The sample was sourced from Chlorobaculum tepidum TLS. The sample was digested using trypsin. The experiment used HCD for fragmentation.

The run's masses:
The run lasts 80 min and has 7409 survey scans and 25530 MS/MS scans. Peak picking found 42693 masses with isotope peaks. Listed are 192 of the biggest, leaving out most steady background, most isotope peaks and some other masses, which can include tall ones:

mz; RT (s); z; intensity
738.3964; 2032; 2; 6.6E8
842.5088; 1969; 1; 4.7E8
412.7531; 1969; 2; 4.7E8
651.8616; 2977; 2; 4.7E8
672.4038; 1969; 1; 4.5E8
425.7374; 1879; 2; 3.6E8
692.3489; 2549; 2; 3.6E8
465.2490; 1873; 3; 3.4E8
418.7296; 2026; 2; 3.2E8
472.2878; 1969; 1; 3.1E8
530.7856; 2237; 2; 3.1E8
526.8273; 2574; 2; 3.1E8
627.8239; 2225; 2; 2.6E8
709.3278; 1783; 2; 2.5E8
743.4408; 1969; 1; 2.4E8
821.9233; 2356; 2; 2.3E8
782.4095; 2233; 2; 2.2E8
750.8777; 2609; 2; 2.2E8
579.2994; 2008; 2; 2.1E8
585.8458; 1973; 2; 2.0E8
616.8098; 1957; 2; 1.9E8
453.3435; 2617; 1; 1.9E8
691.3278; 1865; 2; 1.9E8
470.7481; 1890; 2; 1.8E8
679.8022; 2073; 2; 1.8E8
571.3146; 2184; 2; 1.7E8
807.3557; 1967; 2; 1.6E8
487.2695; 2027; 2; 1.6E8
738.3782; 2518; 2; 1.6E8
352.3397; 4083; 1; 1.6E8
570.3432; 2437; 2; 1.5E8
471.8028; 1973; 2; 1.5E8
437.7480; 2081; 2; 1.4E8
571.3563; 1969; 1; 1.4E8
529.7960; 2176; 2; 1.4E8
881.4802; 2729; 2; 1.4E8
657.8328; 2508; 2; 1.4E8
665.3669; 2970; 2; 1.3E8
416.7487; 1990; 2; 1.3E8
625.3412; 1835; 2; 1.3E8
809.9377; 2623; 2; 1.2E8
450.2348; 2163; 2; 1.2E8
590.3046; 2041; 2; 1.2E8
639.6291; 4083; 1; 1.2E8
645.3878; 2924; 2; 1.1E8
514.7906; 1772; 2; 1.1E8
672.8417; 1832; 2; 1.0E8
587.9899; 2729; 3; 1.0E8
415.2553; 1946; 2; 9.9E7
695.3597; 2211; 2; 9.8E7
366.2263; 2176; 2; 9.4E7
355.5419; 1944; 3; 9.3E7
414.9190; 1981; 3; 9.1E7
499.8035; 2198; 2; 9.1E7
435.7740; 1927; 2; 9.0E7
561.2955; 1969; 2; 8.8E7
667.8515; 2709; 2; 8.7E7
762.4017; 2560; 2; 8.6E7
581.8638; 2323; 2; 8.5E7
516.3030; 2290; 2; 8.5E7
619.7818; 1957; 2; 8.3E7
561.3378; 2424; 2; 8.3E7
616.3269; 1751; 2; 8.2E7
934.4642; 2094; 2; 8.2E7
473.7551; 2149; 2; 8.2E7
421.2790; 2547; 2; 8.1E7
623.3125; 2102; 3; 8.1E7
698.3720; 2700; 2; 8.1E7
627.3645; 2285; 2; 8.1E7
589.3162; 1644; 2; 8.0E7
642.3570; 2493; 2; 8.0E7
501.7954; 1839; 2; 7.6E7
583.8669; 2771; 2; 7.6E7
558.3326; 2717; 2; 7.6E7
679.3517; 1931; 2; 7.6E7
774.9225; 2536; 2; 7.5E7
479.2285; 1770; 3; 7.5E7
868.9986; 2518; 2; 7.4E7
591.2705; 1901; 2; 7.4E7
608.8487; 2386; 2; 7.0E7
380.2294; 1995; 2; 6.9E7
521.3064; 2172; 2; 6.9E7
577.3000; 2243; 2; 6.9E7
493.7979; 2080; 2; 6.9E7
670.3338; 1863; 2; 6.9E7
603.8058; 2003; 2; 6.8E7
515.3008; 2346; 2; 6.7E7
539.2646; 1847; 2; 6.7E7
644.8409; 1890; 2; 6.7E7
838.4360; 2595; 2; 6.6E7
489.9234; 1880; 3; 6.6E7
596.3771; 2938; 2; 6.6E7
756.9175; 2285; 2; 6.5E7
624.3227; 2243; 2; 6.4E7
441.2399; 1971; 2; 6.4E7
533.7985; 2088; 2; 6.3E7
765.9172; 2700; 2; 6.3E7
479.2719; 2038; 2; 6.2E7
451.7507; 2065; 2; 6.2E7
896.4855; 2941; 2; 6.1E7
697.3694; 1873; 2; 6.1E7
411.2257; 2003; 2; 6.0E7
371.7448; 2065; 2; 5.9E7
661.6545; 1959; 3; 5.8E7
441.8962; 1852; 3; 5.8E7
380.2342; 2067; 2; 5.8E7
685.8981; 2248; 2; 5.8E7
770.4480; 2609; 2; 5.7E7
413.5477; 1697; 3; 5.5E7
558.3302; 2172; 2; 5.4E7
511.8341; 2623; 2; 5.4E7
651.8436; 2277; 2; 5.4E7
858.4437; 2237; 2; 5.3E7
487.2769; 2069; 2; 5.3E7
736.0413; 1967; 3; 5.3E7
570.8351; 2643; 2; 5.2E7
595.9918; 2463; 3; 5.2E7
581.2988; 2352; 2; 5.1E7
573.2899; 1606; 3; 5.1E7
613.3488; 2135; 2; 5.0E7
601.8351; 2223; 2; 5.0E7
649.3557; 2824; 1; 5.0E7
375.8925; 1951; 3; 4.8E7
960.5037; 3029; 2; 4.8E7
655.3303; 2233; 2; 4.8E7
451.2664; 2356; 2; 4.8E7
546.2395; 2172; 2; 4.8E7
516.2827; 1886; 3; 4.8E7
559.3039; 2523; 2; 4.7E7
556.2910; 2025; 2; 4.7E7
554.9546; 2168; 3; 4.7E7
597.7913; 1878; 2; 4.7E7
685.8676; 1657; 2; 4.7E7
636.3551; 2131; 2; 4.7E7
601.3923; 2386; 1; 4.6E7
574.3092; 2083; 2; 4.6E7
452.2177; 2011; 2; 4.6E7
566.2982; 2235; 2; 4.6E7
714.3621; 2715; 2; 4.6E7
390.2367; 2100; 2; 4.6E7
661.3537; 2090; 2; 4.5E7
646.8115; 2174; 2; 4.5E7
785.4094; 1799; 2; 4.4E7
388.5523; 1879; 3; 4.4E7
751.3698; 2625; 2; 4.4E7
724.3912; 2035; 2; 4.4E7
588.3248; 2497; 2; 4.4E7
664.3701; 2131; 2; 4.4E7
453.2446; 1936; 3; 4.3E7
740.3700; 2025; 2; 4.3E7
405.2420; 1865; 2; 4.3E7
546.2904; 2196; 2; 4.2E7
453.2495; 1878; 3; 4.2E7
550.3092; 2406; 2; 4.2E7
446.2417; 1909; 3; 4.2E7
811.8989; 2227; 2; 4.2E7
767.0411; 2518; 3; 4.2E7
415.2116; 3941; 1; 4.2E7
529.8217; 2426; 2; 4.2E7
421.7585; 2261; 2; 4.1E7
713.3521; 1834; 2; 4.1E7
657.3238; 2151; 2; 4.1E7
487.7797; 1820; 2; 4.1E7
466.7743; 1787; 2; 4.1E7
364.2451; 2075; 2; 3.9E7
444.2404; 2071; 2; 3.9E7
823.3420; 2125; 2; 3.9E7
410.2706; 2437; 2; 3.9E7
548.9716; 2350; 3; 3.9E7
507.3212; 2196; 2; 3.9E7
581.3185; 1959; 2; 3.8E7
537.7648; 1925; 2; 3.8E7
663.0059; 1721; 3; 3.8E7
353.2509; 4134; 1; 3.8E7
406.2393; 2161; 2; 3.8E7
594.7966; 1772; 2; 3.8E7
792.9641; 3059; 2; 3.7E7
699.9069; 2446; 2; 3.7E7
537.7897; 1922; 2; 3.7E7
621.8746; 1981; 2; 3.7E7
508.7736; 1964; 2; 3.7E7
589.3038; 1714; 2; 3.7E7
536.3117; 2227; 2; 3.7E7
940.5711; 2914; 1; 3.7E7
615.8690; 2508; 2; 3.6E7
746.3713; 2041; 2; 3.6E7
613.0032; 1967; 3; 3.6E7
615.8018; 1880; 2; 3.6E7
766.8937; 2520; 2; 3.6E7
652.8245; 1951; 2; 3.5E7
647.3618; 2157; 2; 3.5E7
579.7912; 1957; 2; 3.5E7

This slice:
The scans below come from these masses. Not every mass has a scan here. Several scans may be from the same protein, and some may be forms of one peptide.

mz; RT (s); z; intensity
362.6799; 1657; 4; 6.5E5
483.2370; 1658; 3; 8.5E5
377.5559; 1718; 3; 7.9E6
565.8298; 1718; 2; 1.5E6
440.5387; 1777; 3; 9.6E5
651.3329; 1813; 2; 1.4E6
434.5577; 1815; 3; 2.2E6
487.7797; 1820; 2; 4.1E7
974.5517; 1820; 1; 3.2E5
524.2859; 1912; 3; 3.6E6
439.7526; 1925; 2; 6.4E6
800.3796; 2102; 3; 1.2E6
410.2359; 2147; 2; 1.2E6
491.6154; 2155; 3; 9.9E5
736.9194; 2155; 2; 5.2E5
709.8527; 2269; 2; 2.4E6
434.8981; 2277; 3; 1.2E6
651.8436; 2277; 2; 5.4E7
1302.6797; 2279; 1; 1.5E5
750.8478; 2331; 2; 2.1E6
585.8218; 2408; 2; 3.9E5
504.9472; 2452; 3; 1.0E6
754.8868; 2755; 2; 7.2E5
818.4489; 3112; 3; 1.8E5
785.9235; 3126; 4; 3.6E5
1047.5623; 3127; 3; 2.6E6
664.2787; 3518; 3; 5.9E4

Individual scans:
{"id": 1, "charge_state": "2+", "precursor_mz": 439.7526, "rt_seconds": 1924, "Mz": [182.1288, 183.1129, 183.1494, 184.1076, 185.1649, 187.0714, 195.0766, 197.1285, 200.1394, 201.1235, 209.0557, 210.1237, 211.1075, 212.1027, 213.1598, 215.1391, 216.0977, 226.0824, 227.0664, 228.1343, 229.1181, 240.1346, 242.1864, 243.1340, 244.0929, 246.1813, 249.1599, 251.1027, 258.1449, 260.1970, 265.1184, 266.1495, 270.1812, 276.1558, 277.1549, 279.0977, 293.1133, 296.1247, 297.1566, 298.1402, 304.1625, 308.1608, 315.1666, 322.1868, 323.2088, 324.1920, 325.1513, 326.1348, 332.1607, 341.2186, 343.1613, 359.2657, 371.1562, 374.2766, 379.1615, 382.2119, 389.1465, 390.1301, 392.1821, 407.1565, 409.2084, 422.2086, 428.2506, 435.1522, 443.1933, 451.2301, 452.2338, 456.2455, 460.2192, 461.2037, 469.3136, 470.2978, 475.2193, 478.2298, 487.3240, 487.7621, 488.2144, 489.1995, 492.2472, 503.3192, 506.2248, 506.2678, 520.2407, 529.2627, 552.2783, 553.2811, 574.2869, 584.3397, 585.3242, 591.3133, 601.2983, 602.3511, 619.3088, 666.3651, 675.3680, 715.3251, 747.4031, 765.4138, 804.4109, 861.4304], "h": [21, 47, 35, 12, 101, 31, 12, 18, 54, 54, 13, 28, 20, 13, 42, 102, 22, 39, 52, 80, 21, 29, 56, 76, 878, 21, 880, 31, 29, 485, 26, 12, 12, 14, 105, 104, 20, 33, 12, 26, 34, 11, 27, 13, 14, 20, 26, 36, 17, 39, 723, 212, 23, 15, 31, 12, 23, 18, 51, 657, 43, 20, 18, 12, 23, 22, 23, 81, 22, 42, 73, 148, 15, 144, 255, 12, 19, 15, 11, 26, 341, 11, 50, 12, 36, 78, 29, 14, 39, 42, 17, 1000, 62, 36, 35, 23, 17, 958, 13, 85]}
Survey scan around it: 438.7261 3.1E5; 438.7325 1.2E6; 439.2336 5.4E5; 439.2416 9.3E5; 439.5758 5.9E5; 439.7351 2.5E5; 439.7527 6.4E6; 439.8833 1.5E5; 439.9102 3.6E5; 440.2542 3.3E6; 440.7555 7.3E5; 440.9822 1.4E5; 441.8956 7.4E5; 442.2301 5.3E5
Fragment annotation: y2 260.1970, y3 359.2657, y4 487.3240, y5 602.3511, y6 765.4138, b2 277.1549, b3 392.1821, b4 520.2407, b5 619.3088, y2-H2O 242.1864, y4-H2O 469.3136, y4-NH3 470.2978, y5-H2O 584.3397, y5-NH3 585.3242, y6-H2O 747.4031, b5-H2O 601.2983, a2 249.1599, a4 492.2472, a5 591.3133, VI-CO internal 185.1649, QV-CO internal 200.1394, VI internal 213.1598, DQ-CO internal 216.0977, QV internal 228.1343, DQ internal 244.0929, YD-CO internal 251.1027, YD internal 279.0977, QVI internal 341.2186, DQV internal 343.1613, YDQ internal 407.1565, DQVI internal 456.2455, YDQV internal 506.2248
Sequences that fit:
1. LYDQVIK | firm
Source protein: Uncharacterized protein (CT1812, Q8KBH5)

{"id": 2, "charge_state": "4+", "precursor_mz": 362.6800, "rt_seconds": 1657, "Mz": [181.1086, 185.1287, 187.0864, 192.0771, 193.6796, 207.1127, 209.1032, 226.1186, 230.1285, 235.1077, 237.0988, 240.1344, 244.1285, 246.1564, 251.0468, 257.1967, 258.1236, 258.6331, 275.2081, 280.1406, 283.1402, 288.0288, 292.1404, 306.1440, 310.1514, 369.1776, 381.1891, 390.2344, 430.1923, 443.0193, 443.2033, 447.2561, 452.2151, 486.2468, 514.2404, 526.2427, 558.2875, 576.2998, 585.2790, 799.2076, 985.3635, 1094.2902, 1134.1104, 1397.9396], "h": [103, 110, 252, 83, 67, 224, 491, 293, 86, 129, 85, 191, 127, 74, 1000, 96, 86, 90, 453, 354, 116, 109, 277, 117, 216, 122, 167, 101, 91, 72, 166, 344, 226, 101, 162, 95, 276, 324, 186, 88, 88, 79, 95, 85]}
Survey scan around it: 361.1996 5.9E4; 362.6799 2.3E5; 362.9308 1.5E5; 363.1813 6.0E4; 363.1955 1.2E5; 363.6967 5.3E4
Fragment annotation: y2 275.2081, y3 390.2344, y4 447.2561, y5 576.2998, b3 310.1514, b4 381.1891, y2-H2O 257.1967, y5-H2O 558.2875, y5-NH3 2+ 280.1406, b3-H2O 292.1404, b5-H2O 526.2427, AYA internal 306.1440, EGDK internal 430.1923, AHAY internal 443.2033
Sequences that fit:
1. TAHAYAAWEGDKK | firm
Source protein: Magnesium-chelatase 38 kDa subunit (bchI, Q93SW1)

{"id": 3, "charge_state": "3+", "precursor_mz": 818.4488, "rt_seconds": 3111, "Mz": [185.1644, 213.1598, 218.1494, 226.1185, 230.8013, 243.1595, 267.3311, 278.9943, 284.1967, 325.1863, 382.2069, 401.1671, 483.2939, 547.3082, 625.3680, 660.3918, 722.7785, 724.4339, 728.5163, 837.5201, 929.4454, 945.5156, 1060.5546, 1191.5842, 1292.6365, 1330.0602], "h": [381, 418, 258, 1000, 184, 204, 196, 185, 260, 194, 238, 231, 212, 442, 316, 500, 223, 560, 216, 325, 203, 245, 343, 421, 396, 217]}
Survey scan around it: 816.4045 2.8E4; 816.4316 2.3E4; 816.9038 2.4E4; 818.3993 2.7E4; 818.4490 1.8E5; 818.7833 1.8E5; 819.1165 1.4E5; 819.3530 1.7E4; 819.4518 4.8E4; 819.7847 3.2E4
Fragment annotation: y2 218.1494, y5 547.3082, y6 660.3918, y9 945.5156, y10 1060.5546, y11 1191.5842, y12 1292.6365, b2 213.1598, b3 284.1967, b5 483.2939, b7 724.4339, b8 837.5201, a2 185.1644, PQ internal 226.1185, PQV internal 325.1863, DDAV internal 401.1671
Sequences that fit:
1. IVAAQQLLPQVTMDDAVLTDIAK | firm
Source protein: Magnesium-chelatase 38 kDa subunit (bchI, Q93SW1)

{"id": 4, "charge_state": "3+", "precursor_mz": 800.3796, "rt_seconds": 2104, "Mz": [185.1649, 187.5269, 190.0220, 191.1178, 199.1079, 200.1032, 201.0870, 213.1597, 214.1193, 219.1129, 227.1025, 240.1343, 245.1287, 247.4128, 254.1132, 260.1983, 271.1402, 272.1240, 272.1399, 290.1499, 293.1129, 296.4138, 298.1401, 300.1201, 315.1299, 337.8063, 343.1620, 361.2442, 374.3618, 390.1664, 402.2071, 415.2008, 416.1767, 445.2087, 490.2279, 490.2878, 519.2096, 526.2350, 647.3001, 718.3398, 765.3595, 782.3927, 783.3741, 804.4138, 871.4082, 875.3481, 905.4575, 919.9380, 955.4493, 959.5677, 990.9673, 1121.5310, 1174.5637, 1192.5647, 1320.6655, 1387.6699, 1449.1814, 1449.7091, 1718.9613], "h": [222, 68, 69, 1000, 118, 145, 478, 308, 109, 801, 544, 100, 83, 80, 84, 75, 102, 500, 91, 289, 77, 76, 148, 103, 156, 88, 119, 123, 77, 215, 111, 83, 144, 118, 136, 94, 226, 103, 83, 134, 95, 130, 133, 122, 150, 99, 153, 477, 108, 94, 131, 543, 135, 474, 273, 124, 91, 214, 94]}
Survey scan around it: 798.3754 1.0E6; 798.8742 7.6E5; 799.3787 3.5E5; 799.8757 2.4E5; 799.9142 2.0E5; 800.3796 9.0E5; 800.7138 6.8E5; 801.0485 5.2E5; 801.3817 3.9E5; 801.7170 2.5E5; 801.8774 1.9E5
Fragment annotation: y2 260.1983, y3 361.2442, y4 490.2878, y7 804.4138, y8 905.4575, y10 1121.5310, y11 1192.5647, y12 1320.6655, y13 1449.7091, y15 2+ 871.4082, y16 2+ 919.9380, y17 2+ 955.4493, y18 2+ 990.9673, b2 219.1129, b3 290.1499, b5 490.2279, y11-H2O 1174.5637, b3-H2O 272.1399, a2 191.1178, PE-CO internal 199.1079, AE internal 201.0870, PE internal 227.1025, AAP internal 240.1343, AEA-H2O internal 254.1132, AEA internal 272.1240, EY internal 293.1129, APE internal 298.1401, AEN internal 315.1299, AEAA internal 343.1620, PEY internal 390.1664, TAEN internal 416.1767, PEYE internal 519.2096, PEYEK internal 647.3001, PEYEKA internal 718.3398
Sequences that fit:
1. AFAEAAPEYEKASETAENETLK | firm
Source protein: Uncharacterized protein (CT1812, Q8KBH5)

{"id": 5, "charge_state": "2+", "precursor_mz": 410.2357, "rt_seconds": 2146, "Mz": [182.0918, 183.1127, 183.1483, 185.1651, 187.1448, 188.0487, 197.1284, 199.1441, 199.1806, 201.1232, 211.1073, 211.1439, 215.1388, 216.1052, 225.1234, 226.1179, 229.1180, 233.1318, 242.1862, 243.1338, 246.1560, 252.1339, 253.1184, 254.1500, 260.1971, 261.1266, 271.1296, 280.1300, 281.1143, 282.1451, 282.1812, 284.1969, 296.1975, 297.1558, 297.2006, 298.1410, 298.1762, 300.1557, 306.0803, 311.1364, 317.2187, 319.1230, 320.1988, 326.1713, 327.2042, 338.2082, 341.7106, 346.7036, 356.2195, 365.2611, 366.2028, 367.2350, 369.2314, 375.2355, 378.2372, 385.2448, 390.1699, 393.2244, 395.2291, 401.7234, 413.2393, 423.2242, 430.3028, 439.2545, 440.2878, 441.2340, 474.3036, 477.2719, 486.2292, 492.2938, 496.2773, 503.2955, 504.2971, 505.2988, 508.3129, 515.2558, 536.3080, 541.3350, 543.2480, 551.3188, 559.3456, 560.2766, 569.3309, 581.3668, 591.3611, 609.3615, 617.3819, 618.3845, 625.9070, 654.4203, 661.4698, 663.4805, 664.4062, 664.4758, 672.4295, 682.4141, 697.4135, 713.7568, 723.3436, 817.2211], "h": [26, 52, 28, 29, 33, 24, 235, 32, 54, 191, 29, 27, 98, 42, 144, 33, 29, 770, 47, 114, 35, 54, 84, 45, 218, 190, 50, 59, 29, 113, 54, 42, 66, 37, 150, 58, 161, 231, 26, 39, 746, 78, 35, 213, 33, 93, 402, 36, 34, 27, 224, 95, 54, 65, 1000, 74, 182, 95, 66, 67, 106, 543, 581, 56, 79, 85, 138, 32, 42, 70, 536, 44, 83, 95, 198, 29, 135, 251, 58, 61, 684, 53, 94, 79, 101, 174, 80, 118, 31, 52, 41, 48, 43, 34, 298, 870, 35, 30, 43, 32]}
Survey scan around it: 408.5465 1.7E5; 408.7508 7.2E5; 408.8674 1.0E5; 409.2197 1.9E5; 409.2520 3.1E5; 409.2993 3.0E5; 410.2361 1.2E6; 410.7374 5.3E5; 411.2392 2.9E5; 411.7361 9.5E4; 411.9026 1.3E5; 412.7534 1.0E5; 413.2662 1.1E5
Fragment annotation: y2 260.1971, y3 317.2187, y4 430.3028, y5 559.3456, y6 672.4295, b2 261.1266, b3 390.1699, b5 560.2766, y2-H2O 242.1862, y5-H2O 541.3350, y6-H2O 654.4203, b2-CH4SO 197.1284, b3-CH4SO 326.1713, b4-CH4SO 439.2545, b5-CH4SO 496.2773, b6-CH4SO 609.3615, a2 233.1318, precursor-CH4SO 2+ 378.2372, precursor-NH3 2+ 401.7234, EIG-H2O internal 282.1451, IGI internal 284.1969, EIG internal 300.1557, LEI-H2O internal 338.2082, LEI internal 356.2195, LEIG internal 413.2393
Sequences that fit:
1. M(+15.99)LEIGIK | firm
Source protein: Uncharacterized protein (CT1812, Q8KBH5)

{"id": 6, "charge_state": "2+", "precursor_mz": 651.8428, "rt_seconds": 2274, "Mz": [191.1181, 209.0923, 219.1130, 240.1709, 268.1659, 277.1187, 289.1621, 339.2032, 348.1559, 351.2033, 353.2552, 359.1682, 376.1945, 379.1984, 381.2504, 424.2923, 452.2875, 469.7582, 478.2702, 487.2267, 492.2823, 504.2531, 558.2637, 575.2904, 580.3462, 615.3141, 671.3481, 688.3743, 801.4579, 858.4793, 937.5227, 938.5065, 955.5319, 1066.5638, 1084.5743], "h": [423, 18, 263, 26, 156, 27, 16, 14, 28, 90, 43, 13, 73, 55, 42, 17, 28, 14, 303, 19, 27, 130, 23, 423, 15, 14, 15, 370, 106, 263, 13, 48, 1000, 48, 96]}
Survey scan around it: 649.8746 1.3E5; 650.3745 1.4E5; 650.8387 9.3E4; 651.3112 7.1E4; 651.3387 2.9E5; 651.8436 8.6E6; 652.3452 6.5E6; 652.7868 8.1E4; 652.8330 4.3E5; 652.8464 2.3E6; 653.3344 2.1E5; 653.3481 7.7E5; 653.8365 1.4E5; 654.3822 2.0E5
Fragment annotation: y2 289.1621, y3 376.1945, y4 504.2531, y5 575.2904, y6 688.3743, y7 801.4579, y8 858.4793, y9 955.5319, y9 2+ 478.2702, y10 1084.5743, b2 219.1130, b3 348.1559, b6 615.3141, y3-NH3 359.1682, y4-NH3 487.2267, y5-NH3 558.2637, y6-NH3 671.3481, y9-H2O 937.5227, y9-NH3 938.5065, y9-NH3 2+ 469.7582, y10-H2O 1066.5638, a2 191.1181, PGL internal 268.1659, FE internal 277.1187, PGLL internal 381.2504, PGLLA internal 452.2875, PGLLAQ internal 580.3462
Sequences that fit:
1. AFEPGLLAQSNR | firm
Source protein: Magnesium-chelatase 38 kDa subunit (bchI, Q93SW1)

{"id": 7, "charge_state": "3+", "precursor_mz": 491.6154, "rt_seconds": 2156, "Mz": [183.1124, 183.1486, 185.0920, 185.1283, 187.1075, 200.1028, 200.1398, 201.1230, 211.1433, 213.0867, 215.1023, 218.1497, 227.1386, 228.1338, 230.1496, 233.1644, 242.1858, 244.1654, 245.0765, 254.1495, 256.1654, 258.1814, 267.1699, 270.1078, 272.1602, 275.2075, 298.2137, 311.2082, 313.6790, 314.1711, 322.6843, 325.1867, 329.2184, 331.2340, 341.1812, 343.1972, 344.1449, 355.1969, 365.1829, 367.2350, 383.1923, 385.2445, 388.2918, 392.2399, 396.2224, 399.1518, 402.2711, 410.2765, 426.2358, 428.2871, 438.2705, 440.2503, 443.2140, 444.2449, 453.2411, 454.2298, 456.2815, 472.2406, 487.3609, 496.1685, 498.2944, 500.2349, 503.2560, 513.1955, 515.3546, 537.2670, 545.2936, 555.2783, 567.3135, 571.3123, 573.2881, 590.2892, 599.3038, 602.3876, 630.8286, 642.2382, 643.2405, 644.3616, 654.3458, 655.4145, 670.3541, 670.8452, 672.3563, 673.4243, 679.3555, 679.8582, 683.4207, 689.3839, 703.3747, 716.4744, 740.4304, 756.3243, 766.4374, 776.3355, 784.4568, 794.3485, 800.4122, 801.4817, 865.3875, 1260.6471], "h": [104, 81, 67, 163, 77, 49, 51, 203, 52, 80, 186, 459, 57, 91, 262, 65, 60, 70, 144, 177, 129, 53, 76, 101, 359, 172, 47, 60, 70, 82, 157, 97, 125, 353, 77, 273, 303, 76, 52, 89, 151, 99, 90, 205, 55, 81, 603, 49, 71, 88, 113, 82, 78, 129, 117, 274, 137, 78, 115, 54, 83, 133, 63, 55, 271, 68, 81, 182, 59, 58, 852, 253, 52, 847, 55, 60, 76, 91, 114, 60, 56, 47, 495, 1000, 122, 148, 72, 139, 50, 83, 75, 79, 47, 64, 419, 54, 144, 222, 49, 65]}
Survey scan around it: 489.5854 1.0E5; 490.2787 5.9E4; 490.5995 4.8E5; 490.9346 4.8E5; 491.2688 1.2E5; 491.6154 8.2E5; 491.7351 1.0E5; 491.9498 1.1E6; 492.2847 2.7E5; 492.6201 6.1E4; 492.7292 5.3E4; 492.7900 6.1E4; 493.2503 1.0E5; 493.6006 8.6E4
Fragment annotation: y2 218.1497, y3 331.2340, y4 402.2711, y5 515.3546, y5 2+ 258.1814, y6 602.3876, y7 673.4243, y8 801.4817, b2 230.1496, b3 329.2184, b4 444.2449, b5 573.2881, b6 672.3563, b7 800.4122, y2-H2O 200.1398, y2-NH3 201.1230, y4-NH3 385.2445, y7-H2O 655.4145, y8-NH3 784.4568, y8-H2O 2+ 392.2399, b3-H2O 311.2082, b4-H2O 426.2358, b5-H2O 555.2783, b6-H2O 654.3458, a5 545.2936, a6 644.3616, LA internal 185.1283, VD-CO internal 187.1075, QA internal 200.1028, VD internal 215.1023, VQ internal 228.1338, DE internal 245.0765, ASL-H2O internal 254.1495, ALA internal 256.1654, ASL internal 272.1602, LAL internal 298.2137, KVD internal 343.1972, VDE internal 344.1449, VDEV internal 443.2140, KVDE internal 472.2406
Sequences that fit:
1. TKVDEVQASLALAK | firm
Source protein: Uncharacterized protein (CT1812, Q8KBH5)

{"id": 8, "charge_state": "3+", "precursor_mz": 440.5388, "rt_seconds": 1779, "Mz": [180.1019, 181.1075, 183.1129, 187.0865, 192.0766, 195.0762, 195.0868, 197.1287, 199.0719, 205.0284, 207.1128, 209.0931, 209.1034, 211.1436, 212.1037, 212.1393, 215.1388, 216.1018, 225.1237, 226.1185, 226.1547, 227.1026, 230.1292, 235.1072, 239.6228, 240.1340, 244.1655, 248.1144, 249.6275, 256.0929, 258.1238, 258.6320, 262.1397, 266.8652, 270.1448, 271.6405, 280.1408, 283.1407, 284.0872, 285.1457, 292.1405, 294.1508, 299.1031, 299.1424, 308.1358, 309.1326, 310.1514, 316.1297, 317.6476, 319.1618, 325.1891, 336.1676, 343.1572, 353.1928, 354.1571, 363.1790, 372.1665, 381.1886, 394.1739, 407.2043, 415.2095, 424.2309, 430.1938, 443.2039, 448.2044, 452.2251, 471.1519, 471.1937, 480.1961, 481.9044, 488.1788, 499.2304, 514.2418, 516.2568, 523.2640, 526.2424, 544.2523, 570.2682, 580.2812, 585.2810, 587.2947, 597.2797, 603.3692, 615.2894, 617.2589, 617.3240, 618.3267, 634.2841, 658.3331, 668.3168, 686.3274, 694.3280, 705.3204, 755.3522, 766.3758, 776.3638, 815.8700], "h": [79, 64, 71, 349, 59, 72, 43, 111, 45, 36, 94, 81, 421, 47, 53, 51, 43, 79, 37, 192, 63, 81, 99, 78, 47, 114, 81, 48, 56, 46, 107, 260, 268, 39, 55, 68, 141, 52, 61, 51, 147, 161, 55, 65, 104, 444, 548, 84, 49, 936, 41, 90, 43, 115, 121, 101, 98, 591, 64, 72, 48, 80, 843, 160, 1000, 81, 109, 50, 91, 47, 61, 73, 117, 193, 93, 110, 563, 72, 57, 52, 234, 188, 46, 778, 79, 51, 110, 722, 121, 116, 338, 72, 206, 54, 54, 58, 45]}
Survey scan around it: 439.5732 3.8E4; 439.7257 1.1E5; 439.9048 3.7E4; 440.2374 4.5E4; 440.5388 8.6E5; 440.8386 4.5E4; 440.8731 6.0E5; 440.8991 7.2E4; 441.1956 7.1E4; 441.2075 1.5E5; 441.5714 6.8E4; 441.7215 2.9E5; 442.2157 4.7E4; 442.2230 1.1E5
Relative to scan 2, this peptide measures about 128.10 Da lighter. Shared peaks include scan 2's b3 and b4. Moved by the same mass: scan 2's y3 to 262.1397 (y2 here), y4 to 319.1618 (y3 here), y5 to 448.2044 (y4 here).
Fragment annotation: y2 262.1397, y3 319.1618, y4 448.2044, y5 634.2841, y5 2+ 317.6476, y6 705.3204, y7 776.3638, b3 310.1514, b4 381.1886, b5 544.2523, b6 615.2894, b7 686.3274, y4-H2O 430.1938, y5-NH3 617.2589, y5-NH3 2+ 309.1326, b3-H2O 292.1405, b4-H2O 363.1790, b5-H2O 526.2424, b6-H2O 597.2797, b6-H2O 2+ 299.1424, b7-H2O 668.3168, a4 353.1928, a5 516.2568, a6 587.2947, a7 658.3331, AH-CO internal 181.1075, AY-CO internal 207.1128, AH internal 209.1034, AW-CO internal 230.1292, AY internal 235.1072, AW internal 258.1238, AHA internal 280.1408, WE internal 316.1297, HAY internal 372.1665, AHAY internal 443.2039, WEGD internal 488.1788
Sequences that fit:
1. TAHAYAAWEGDK | firm
Source protein: Magnesium-chelatase 38 kDa subunit (bchI, Q93SW1)
Probably mixed in: HGGGGGGFGGGGFGSR (3+), giving b2 195.0868, b7 480.1961, y5 523.2640, y6 580.2812, y8 694.3280

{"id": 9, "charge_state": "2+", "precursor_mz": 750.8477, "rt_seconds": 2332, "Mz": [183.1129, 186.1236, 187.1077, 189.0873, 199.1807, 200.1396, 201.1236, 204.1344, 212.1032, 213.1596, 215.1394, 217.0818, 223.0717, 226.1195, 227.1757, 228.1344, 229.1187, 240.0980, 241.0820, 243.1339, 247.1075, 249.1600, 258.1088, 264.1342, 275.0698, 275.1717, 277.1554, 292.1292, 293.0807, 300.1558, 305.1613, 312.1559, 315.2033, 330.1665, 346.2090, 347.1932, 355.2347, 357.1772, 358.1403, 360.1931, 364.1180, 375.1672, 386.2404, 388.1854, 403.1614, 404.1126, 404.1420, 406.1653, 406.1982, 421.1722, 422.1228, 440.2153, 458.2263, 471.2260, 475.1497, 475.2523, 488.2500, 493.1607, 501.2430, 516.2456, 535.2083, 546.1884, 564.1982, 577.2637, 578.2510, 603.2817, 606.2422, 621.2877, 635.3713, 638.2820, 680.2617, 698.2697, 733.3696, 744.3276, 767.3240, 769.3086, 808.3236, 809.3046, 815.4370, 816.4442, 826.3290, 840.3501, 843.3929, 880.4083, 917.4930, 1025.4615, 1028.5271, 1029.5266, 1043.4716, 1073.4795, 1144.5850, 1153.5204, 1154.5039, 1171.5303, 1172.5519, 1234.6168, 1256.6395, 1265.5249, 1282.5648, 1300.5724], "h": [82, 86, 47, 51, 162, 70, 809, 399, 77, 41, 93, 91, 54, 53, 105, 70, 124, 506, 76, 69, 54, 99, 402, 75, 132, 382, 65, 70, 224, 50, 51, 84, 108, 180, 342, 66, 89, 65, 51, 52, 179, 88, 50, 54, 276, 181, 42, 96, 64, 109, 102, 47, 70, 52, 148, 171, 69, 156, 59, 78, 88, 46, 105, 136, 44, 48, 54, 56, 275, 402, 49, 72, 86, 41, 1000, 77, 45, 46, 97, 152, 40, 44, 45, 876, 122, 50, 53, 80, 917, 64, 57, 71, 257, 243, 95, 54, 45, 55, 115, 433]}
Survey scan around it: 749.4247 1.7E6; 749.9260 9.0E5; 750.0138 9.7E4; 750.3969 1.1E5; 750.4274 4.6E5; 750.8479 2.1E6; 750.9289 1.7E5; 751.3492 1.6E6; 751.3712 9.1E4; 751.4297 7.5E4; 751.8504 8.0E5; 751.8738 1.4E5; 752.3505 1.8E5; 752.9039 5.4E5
Fragment annotation: y2 204.1344, y3 275.1717, y4 346.2090, y5 475.2523, y6 638.2820, y7 767.3240, y8 880.4083, y9 1043.4716, y10 1171.5303, y11 1300.5724, b2 201.1236, b3 330.1665, b4 458.2263, b5 621.2877, y2-H2O 186.1236, y2-NH3 187.1077, y9-H2O 1025.4615, y10-H2O 1153.5204, y10-NH3 1154.5039, y10-H2O 2+ 577.2637, y11-H2O 1282.5648, b2-H2O 183.1129, b3-H2O 312.1559, b4-H2O 440.2153, b5-H2O 603.2817, IE-CO internal 215.1394, VE internal 229.1187, EQ-H2O internal 240.0980, IE internal 243.1339, YI-CO internal 249.1600, EQ internal 258.1088, QY-CO internal 264.1342, EM(+31.99)-H2O internal 275.0698, YI internal 277.1554, QY internal 292.1292, EM(+31.99) internal 293.0807, VEQ internal 357.1772, M(+31.99)EA internal 364.1180, YIE-H2O internal 388.1854, EQY-H2O internal 403.1614, EM(+31.99)E-H2O internal 404.1126, IEM(+31.99) internal 406.1653, YIE internal 406.1982, EQY internal 421.1722, EM(+31.99)E internal 422.1228, EM(+31.99)EA internal 493.1607, IEM(+31.99)E internal 535.2083
Sequences that fit:
1. TVEQYIEM(+31.99)EAAGK | good
Source protein: Magnesium-chelatase 38 kDa subunit (bchI, Q93SW1)

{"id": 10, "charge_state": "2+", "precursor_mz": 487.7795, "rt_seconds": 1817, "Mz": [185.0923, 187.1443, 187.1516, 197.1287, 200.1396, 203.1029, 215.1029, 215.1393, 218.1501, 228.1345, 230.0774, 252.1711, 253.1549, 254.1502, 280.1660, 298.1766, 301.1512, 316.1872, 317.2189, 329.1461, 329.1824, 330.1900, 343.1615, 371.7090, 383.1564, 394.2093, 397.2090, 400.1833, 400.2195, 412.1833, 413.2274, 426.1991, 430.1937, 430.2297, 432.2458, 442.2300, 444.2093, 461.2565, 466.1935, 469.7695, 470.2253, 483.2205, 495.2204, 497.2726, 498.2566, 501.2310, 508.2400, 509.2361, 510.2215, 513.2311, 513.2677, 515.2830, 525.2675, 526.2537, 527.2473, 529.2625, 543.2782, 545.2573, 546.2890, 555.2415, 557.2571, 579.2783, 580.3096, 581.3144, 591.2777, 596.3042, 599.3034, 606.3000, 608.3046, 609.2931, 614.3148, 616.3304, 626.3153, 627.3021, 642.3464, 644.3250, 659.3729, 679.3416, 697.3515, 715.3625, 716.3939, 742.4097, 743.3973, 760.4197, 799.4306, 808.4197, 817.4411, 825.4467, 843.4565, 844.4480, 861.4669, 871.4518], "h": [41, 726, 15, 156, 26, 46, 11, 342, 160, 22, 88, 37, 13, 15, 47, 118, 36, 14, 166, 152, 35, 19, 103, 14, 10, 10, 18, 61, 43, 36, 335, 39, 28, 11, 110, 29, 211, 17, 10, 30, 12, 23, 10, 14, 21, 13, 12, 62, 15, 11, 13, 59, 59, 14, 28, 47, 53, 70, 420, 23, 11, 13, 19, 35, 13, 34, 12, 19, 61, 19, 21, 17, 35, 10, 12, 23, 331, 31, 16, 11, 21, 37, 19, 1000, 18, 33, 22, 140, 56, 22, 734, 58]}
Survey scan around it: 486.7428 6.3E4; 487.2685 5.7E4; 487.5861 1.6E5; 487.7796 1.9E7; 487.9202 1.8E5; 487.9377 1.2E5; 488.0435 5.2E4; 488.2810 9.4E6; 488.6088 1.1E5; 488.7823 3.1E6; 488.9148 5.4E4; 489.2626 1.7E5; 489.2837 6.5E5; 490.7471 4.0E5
Fragment annotation: y2 218.1501, y3 317.2189, y4 432.2458, y5 546.2890, y6 659.3729, y6 2+ 330.1900, y7 760.4197, y8 861.4669, b2 215.1393, b3 316.1872, y2-H2O 200.1396, y5-NH3 529.2625, y6-NH3 642.3464, y7-H2O 742.4097, y7-NH3 743.3973, y7-H2O 2+ 371.7090, y8-H2O 843.4565, y8-NH3 844.4480, b2-H2O 197.1287, b3-H2O 298.1766, a2 187.1443, TT-H2O internal 185.0923, TT internal 203.1029, DV internal 215.1029, IN internal 228.1345, ND internal 230.0774, NDV internal 329.1461, TIN internal 329.1824, IND internal 343.1615, NDVA internal 400.1833, TTIN internal 430.2297, INDV internal 442.2300, TIND internal 444.2093
Sequences that fit:
1. ITTINDVAK | firm
Source protein: Magnesium-chelatase 38 kDa subunit (bchI, Q93SW1)

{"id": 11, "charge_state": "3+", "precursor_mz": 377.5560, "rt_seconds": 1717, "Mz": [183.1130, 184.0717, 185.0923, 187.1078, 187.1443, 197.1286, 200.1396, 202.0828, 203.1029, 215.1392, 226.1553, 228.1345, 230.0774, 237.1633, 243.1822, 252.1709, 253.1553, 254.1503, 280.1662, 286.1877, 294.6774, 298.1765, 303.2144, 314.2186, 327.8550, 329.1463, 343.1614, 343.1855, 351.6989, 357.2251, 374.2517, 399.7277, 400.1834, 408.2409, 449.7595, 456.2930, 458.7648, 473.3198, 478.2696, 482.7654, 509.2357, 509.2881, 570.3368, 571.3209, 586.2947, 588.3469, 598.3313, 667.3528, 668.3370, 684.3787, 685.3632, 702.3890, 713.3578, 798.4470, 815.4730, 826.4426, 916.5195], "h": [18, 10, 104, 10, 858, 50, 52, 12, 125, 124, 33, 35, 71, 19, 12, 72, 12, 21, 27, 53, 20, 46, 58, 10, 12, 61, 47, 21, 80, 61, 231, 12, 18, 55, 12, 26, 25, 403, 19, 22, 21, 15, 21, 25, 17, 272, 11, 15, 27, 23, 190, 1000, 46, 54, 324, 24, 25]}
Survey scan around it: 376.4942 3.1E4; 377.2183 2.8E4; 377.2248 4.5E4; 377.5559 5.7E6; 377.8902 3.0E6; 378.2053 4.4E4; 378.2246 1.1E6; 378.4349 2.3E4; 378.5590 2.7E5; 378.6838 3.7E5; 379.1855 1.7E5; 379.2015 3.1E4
Against scan 10, the neutral mass is about 156.10 Da heavier. Recurring here: scan 10's b2. Shifted by that mass: that scan's y2 to 374.2517 (y3 here), y3 to 473.3198 (y4 here), y4 to 588.3469 (y5 here), y5 to 702.3890 (y6 here), y6 to 815.4730 (y7 here).
Fragment annotation: y2 303.2144, y3 374.2517, y4 473.3198, y4 2+ 237.1633, y5 588.3469, y5 2+ 294.6774, y6 702.3890, y6 2+ 351.6989, y7 815.4730, y7 2+ 408.2409, y8 916.5195, y8 2+ 458.7648, y9 2+ 509.2881, b2 215.1392, y2-NH3 286.1877, y3-NH3 357.2251, y4-NH3 456.2930, y5-H2O 570.3368, y5-NH3 571.3209, y6-H2O 684.3787, y6-NH3 685.3632, y6-NH3 2+ 343.1855, y7-NH3 798.4470, y7-NH3 2+ 399.7277, y8-H2O 2+ 449.7595, b2-H2O 197.1286, b3-H2O 298.1765, a2 187.1443, TT-H2O internal 185.0923, AK internal 200.1396, ND-CO internal 202.0828, TT internal 203.1029, IN internal 228.1345, ND internal 230.0774, NDV internal 329.1463, IND internal 343.1614, NDVA internal 400.1834
Sequences that fit:
1. ITTINDVAKR | firm
Source protein: Magnesium-chelatase 38 kDa subunit (bchI, Q93SW1)

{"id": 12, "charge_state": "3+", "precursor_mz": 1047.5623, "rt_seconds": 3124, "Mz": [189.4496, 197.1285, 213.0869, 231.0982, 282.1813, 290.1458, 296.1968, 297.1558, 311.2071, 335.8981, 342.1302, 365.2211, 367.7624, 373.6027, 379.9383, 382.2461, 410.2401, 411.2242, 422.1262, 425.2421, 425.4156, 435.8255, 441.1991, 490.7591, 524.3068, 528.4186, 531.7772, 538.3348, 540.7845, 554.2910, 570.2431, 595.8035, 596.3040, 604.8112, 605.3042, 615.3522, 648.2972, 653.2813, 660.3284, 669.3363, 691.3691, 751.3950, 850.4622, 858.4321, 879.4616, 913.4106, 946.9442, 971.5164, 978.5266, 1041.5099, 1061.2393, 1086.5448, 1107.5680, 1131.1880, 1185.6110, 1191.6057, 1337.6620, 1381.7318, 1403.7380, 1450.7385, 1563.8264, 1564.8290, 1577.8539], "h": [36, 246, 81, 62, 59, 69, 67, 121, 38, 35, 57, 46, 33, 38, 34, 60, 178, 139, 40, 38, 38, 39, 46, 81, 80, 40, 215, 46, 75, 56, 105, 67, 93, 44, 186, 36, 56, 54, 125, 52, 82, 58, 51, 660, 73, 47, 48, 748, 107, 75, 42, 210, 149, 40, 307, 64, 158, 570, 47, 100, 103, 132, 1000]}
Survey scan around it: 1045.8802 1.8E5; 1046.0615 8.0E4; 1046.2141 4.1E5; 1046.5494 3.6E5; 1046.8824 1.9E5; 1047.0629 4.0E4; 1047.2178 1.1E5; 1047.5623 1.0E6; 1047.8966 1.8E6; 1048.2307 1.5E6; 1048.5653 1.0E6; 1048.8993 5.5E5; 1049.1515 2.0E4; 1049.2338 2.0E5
Fragment annotation: y2 290.1458, y6 648.2972, y8 858.4321, y9 971.5164, y10 1086.5448, y11 1185.6110, y13 1381.7318, y13 2+ 691.3691, y15 1577.8539, b4 297.1558, b5 410.2401, b6 538.3348, b9 879.4616, b10 978.5266, b11 1107.5680, b11 2+ 554.2910, b12 2+ 604.8112, b13 1337.6620, b13 2+ 669.3363, b14 1450.7385, b15 1563.8264, b12-H2O 2+ 595.8035, b12-NH3 2+ 596.3040, b13-H2O 2+ 660.3284, a5 382.2461, PV internal 197.1285, ET-H2O internal 213.0869, ET internal 231.0982, PAI internal 282.1813, VPV internal 296.1968, PED internal 342.1302, PVVD internal 411.2242, VDLP internal 425.2421, PEDV internal 441.1991, PVVDL internal 524.3068, PEDVE internal 570.2431, b15 isotope 1564.8290
Sequences that fit:
1. GAPAIKPEDVETELIPVPVVDLPLGATEDR | firm
Source protein: Magnesium-chelatase 38 kDa subunit (bchI, Q93SW1)

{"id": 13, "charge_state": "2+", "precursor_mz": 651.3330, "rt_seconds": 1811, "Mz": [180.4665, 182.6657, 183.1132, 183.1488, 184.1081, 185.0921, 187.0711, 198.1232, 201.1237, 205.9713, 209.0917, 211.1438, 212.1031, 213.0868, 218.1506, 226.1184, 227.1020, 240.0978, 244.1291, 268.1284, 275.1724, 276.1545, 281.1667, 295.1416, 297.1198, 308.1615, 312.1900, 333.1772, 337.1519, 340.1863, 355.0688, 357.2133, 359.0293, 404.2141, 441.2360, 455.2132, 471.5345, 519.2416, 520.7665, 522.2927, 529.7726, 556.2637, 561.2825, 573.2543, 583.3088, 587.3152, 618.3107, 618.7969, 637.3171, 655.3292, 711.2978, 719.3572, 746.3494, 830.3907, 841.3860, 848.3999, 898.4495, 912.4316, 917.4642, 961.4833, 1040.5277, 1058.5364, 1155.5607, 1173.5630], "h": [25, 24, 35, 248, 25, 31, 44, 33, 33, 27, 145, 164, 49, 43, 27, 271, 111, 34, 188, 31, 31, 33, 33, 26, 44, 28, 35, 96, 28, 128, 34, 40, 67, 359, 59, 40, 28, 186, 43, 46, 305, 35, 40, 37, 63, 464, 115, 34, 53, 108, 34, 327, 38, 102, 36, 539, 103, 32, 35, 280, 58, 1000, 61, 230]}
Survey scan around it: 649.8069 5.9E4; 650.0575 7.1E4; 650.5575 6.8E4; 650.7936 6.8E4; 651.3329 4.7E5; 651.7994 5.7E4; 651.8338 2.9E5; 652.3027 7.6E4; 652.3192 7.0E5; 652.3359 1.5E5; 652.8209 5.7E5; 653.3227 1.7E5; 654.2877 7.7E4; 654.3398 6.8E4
Fragment annotation: y2 276.1545, y3 333.1772, y4 404.2141, y5 519.2416, y6 618.3107, y7 719.3572, y8 848.3999, y9 961.4833, y10 1058.5364, y10 2+ 529.7726, y11 1173.5630, b2 244.1291, b5 583.3088, b8 898.4495, b11 1155.5607, y8-H2O 830.3907, y10-H2O 1040.5277, y10-H2O 2+ 520.7665, b2-H2O 226.1184, b2-NH3 227.1020, TV-H2O internal 183.1132, PL-CO internal 183.1488, DP-CO internal 185.0921, DA internal 187.0711, TV internal 201.1237, PL internal 211.1438, DP internal 213.0868, PLE internal 340.1863, PLET internal 441.2360, DPLE internal 455.2132, PLETVD internal 655.3292
Sequences that fit:
1. KDPLETVDAGEK | firm
Source protein: Magnesium-chelatase 38 kDa subunit (bchI, Q93SW1)

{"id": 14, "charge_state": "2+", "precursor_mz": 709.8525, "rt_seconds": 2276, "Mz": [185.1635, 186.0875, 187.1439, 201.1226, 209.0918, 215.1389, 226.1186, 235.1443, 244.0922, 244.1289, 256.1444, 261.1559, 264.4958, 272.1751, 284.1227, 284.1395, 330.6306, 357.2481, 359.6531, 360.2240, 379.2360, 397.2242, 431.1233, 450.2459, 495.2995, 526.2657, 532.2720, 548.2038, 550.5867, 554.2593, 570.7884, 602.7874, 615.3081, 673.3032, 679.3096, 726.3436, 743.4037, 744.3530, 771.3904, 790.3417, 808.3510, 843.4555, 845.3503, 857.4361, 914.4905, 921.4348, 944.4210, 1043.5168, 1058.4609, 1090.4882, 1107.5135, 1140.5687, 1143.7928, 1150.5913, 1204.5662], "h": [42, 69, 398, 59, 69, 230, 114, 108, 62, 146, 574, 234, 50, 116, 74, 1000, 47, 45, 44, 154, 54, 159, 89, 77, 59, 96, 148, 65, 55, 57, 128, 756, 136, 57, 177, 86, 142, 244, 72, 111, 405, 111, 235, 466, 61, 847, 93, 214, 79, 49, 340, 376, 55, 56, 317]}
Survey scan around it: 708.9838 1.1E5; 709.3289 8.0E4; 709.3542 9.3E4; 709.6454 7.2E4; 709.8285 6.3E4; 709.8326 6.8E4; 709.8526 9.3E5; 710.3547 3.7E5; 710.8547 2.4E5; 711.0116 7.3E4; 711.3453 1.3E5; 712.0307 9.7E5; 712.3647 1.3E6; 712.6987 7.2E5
Fragment annotation: y2 261.1559, y3 360.2240, y5 532.2720, y6 679.3096, y7 808.3510, y8 921.4348, y9 1107.5135, y9 2+ 554.2593, y10 1204.5662, y10 2+ 602.7874, b2 215.1389, y2-NH3 244.1289, y6-CH4SO 615.3081, y7-CH4SO 744.3530, y7-H2O 790.3417, y8-CH4SO 857.4361, y9-CH4SO 1043.5168, y9-NH3 1090.4882, y10-CH4SO 1140.5687, y10-CH4SO 2+ 570.7884, a2 187.1439, PW-CO internal 256.1444, PW internal 284.1395, PWI internal 397.2242, PWIE internal 526.2657, PWIEM(+15.99) internal 673.3032
Sequences that fit:
1. ITPWIEM(+15.99)GDVNK | firm
Source protein: Uncharacterized protein (CT1812, Q8KBH5)

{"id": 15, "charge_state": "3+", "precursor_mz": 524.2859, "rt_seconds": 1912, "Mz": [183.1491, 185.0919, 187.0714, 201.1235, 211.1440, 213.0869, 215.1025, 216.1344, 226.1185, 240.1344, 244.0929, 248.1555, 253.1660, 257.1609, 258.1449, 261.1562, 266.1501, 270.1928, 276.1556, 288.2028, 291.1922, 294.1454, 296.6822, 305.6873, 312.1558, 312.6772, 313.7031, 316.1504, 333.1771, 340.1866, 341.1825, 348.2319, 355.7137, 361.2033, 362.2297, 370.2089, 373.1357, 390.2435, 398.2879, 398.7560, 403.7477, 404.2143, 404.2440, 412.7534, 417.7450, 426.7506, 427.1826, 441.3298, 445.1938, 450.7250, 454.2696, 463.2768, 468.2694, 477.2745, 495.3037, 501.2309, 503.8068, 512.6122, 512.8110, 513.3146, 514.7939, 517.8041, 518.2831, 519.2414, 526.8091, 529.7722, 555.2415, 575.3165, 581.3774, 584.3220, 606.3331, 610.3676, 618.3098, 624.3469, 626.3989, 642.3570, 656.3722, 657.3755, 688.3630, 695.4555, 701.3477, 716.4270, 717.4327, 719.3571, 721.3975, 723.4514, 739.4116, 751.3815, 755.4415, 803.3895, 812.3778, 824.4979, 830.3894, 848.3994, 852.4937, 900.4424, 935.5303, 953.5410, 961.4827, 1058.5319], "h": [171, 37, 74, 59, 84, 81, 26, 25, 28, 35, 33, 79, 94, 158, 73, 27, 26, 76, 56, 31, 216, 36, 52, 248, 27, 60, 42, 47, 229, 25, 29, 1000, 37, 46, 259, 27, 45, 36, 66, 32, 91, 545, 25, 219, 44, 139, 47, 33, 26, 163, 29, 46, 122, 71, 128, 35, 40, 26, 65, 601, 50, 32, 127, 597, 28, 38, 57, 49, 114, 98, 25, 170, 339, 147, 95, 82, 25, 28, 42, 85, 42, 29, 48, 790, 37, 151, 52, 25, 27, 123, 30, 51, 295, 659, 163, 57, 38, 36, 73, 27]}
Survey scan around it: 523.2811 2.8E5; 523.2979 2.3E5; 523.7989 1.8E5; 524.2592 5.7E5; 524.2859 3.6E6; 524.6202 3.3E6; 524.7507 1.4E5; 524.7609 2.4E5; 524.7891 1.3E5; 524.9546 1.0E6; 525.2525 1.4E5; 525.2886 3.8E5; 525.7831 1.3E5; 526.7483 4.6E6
Compared with scan 13, this peptide measures about 269.18 Da heavier. The peaks in common include scan 13's y4, y5, y6, y7, y8, y9, y10 and y10 2+. Shifted by that mass: that scan's b2 to 513.3146 (b4 here), b5 to 852.4937 (b7 here).
Fragment annotation: y2 276.1556, y3 333.1771, y4 404.2143, y5 519.2414, y6 618.3098, y7 719.3571, y8 848.3994, y9 961.4827, y10 1058.5319, y10 2+ 529.7722, b2 270.1928, b3 398.2879, b4 513.3146, b4 2+ 257.1609, b5 610.3676, b5 2+ 305.6873, b6 723.4514, b6 2+ 362.2297, b7 852.4937, b7 2+ 426.7506, b8 953.5410, b8 2+ 477.2745, b9 2+ 526.8091, b10 2+ 584.3220, y2-H2O 258.1449, y3-NH3 316.1504, y5-H2O 501.2309, y7-H2O 701.3477, y8-H2O 830.3894, b2-NH3 253.1660, b4-H2O 495.3037, b4-H2O 2+ 248.1555, b5-H2O 2+ 296.6822, b7-H2O 2+ 417.7450, b8-H2O 935.5303, b8-H2O 2+ 468.2694, b9-H2O 2+ 517.8041, b10-H2O 2+ 575.3165, a6 695.4555, a7 824.4979, precursor-H2O 3+ 518.2831, PL-CO internal 183.1491, DP-CO internal 185.0919, DA internal 187.0714, TV internal 201.1235, PL internal 211.1440, DP internal 213.0869, VD internal 215.1025, DAG internal 244.0929, PLE internal 340.1866, KDP internal 341.1825, DAGE internal 373.1357, ETVD internal 445.1938, KDPL internal 454.2696
Sequences that fit:
1. LRKDPLETVDAGEK | firm
Source protein: Magnesium-chelatase 38 kDa subunit (bchI, Q93SW1)

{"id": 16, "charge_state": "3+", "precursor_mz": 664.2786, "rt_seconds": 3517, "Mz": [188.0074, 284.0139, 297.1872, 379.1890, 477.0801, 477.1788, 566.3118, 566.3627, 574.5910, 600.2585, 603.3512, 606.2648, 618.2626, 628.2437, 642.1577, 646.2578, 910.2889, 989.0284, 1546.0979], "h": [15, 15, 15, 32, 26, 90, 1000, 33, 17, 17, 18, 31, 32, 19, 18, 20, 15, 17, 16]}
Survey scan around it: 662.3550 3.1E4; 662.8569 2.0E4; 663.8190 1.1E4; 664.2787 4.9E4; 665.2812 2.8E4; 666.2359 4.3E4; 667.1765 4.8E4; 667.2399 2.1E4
Fragment annotation: none made
Sequences that fit: unassigned

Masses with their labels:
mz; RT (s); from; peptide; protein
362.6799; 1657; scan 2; TAHAYAAWEGDKK; bchI
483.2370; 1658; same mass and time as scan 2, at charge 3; TAHAYAAWEGDKK; bchI
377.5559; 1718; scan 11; ITTINDVAKR; bchI
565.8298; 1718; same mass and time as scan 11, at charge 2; ITTINDVAKR; bchI
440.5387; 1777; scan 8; TAHAYAAWEGDK; bchI
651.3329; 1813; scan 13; KDPLETVDAGEK; bchI
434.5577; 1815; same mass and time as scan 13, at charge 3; KDPLETVDAGEK; bchI
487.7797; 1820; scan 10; ITTINDVAK; bchI
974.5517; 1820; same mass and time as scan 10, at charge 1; ITTINDVAK; bchI
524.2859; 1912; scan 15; LRKDPLETVDAGEK; bchI
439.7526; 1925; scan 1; LYDQVIK; Uncharacterized protein (Q8KBH5)
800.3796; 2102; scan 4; AFAEAAPEYEKASETAENETLK; Uncharacterized protein (Q8KBH5)
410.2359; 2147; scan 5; M(+15.99)LEIGIK; Uncharacterized protein (Q8KBH5)
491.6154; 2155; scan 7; TKVDEVQASLALAK; Uncharacterized protein (Q8KBH5)
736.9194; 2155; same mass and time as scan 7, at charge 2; TKVDEVQASLALAK; Uncharacterized protein (Q8KBH5)
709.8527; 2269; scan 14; ITPWIEM(+15.99)GDVNK; Uncharacterized protein (Q8KBH5)
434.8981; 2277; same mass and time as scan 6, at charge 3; AFEPGLLAQSNR; bchI
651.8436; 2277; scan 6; AFEPGLLAQSNR; bchI
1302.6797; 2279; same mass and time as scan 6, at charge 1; AFEPGLLAQSNR; bchI
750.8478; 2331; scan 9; TVEQYIEM(+31.99)EAAGK; bchI
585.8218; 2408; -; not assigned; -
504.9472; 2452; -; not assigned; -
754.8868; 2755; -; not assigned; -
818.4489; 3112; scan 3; IVAAQQLLPQVTMDDAVLTDIAK; bchI
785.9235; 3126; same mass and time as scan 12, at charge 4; GAPAIKPEDVETELIPVPVVDLPLGATEDR; bchI
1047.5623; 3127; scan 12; GAPAIKPEDVETELIPVPVVDLPLGATEDR; bchI
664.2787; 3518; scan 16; not assigned; -

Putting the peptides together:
- Scans 1, 4, 5, 7 and 14: 5 peptides of Uncharacterized protein (CT1812, Q8KBH5). These scans cover residues 37-43, 69-94, 169-190 and 213-219 of its 247 residues.
- Scans 2, 3, 6, 8, 9, 10, 11, 12, 13 and 15: 10 peptides of Magnesium-chelatase 38 kDa subunit (bchI, Q93SW1). These scans cover residues 111-153, 170-181, 251-260, 292-314, 333-345 and 363-376 of its 392 residues.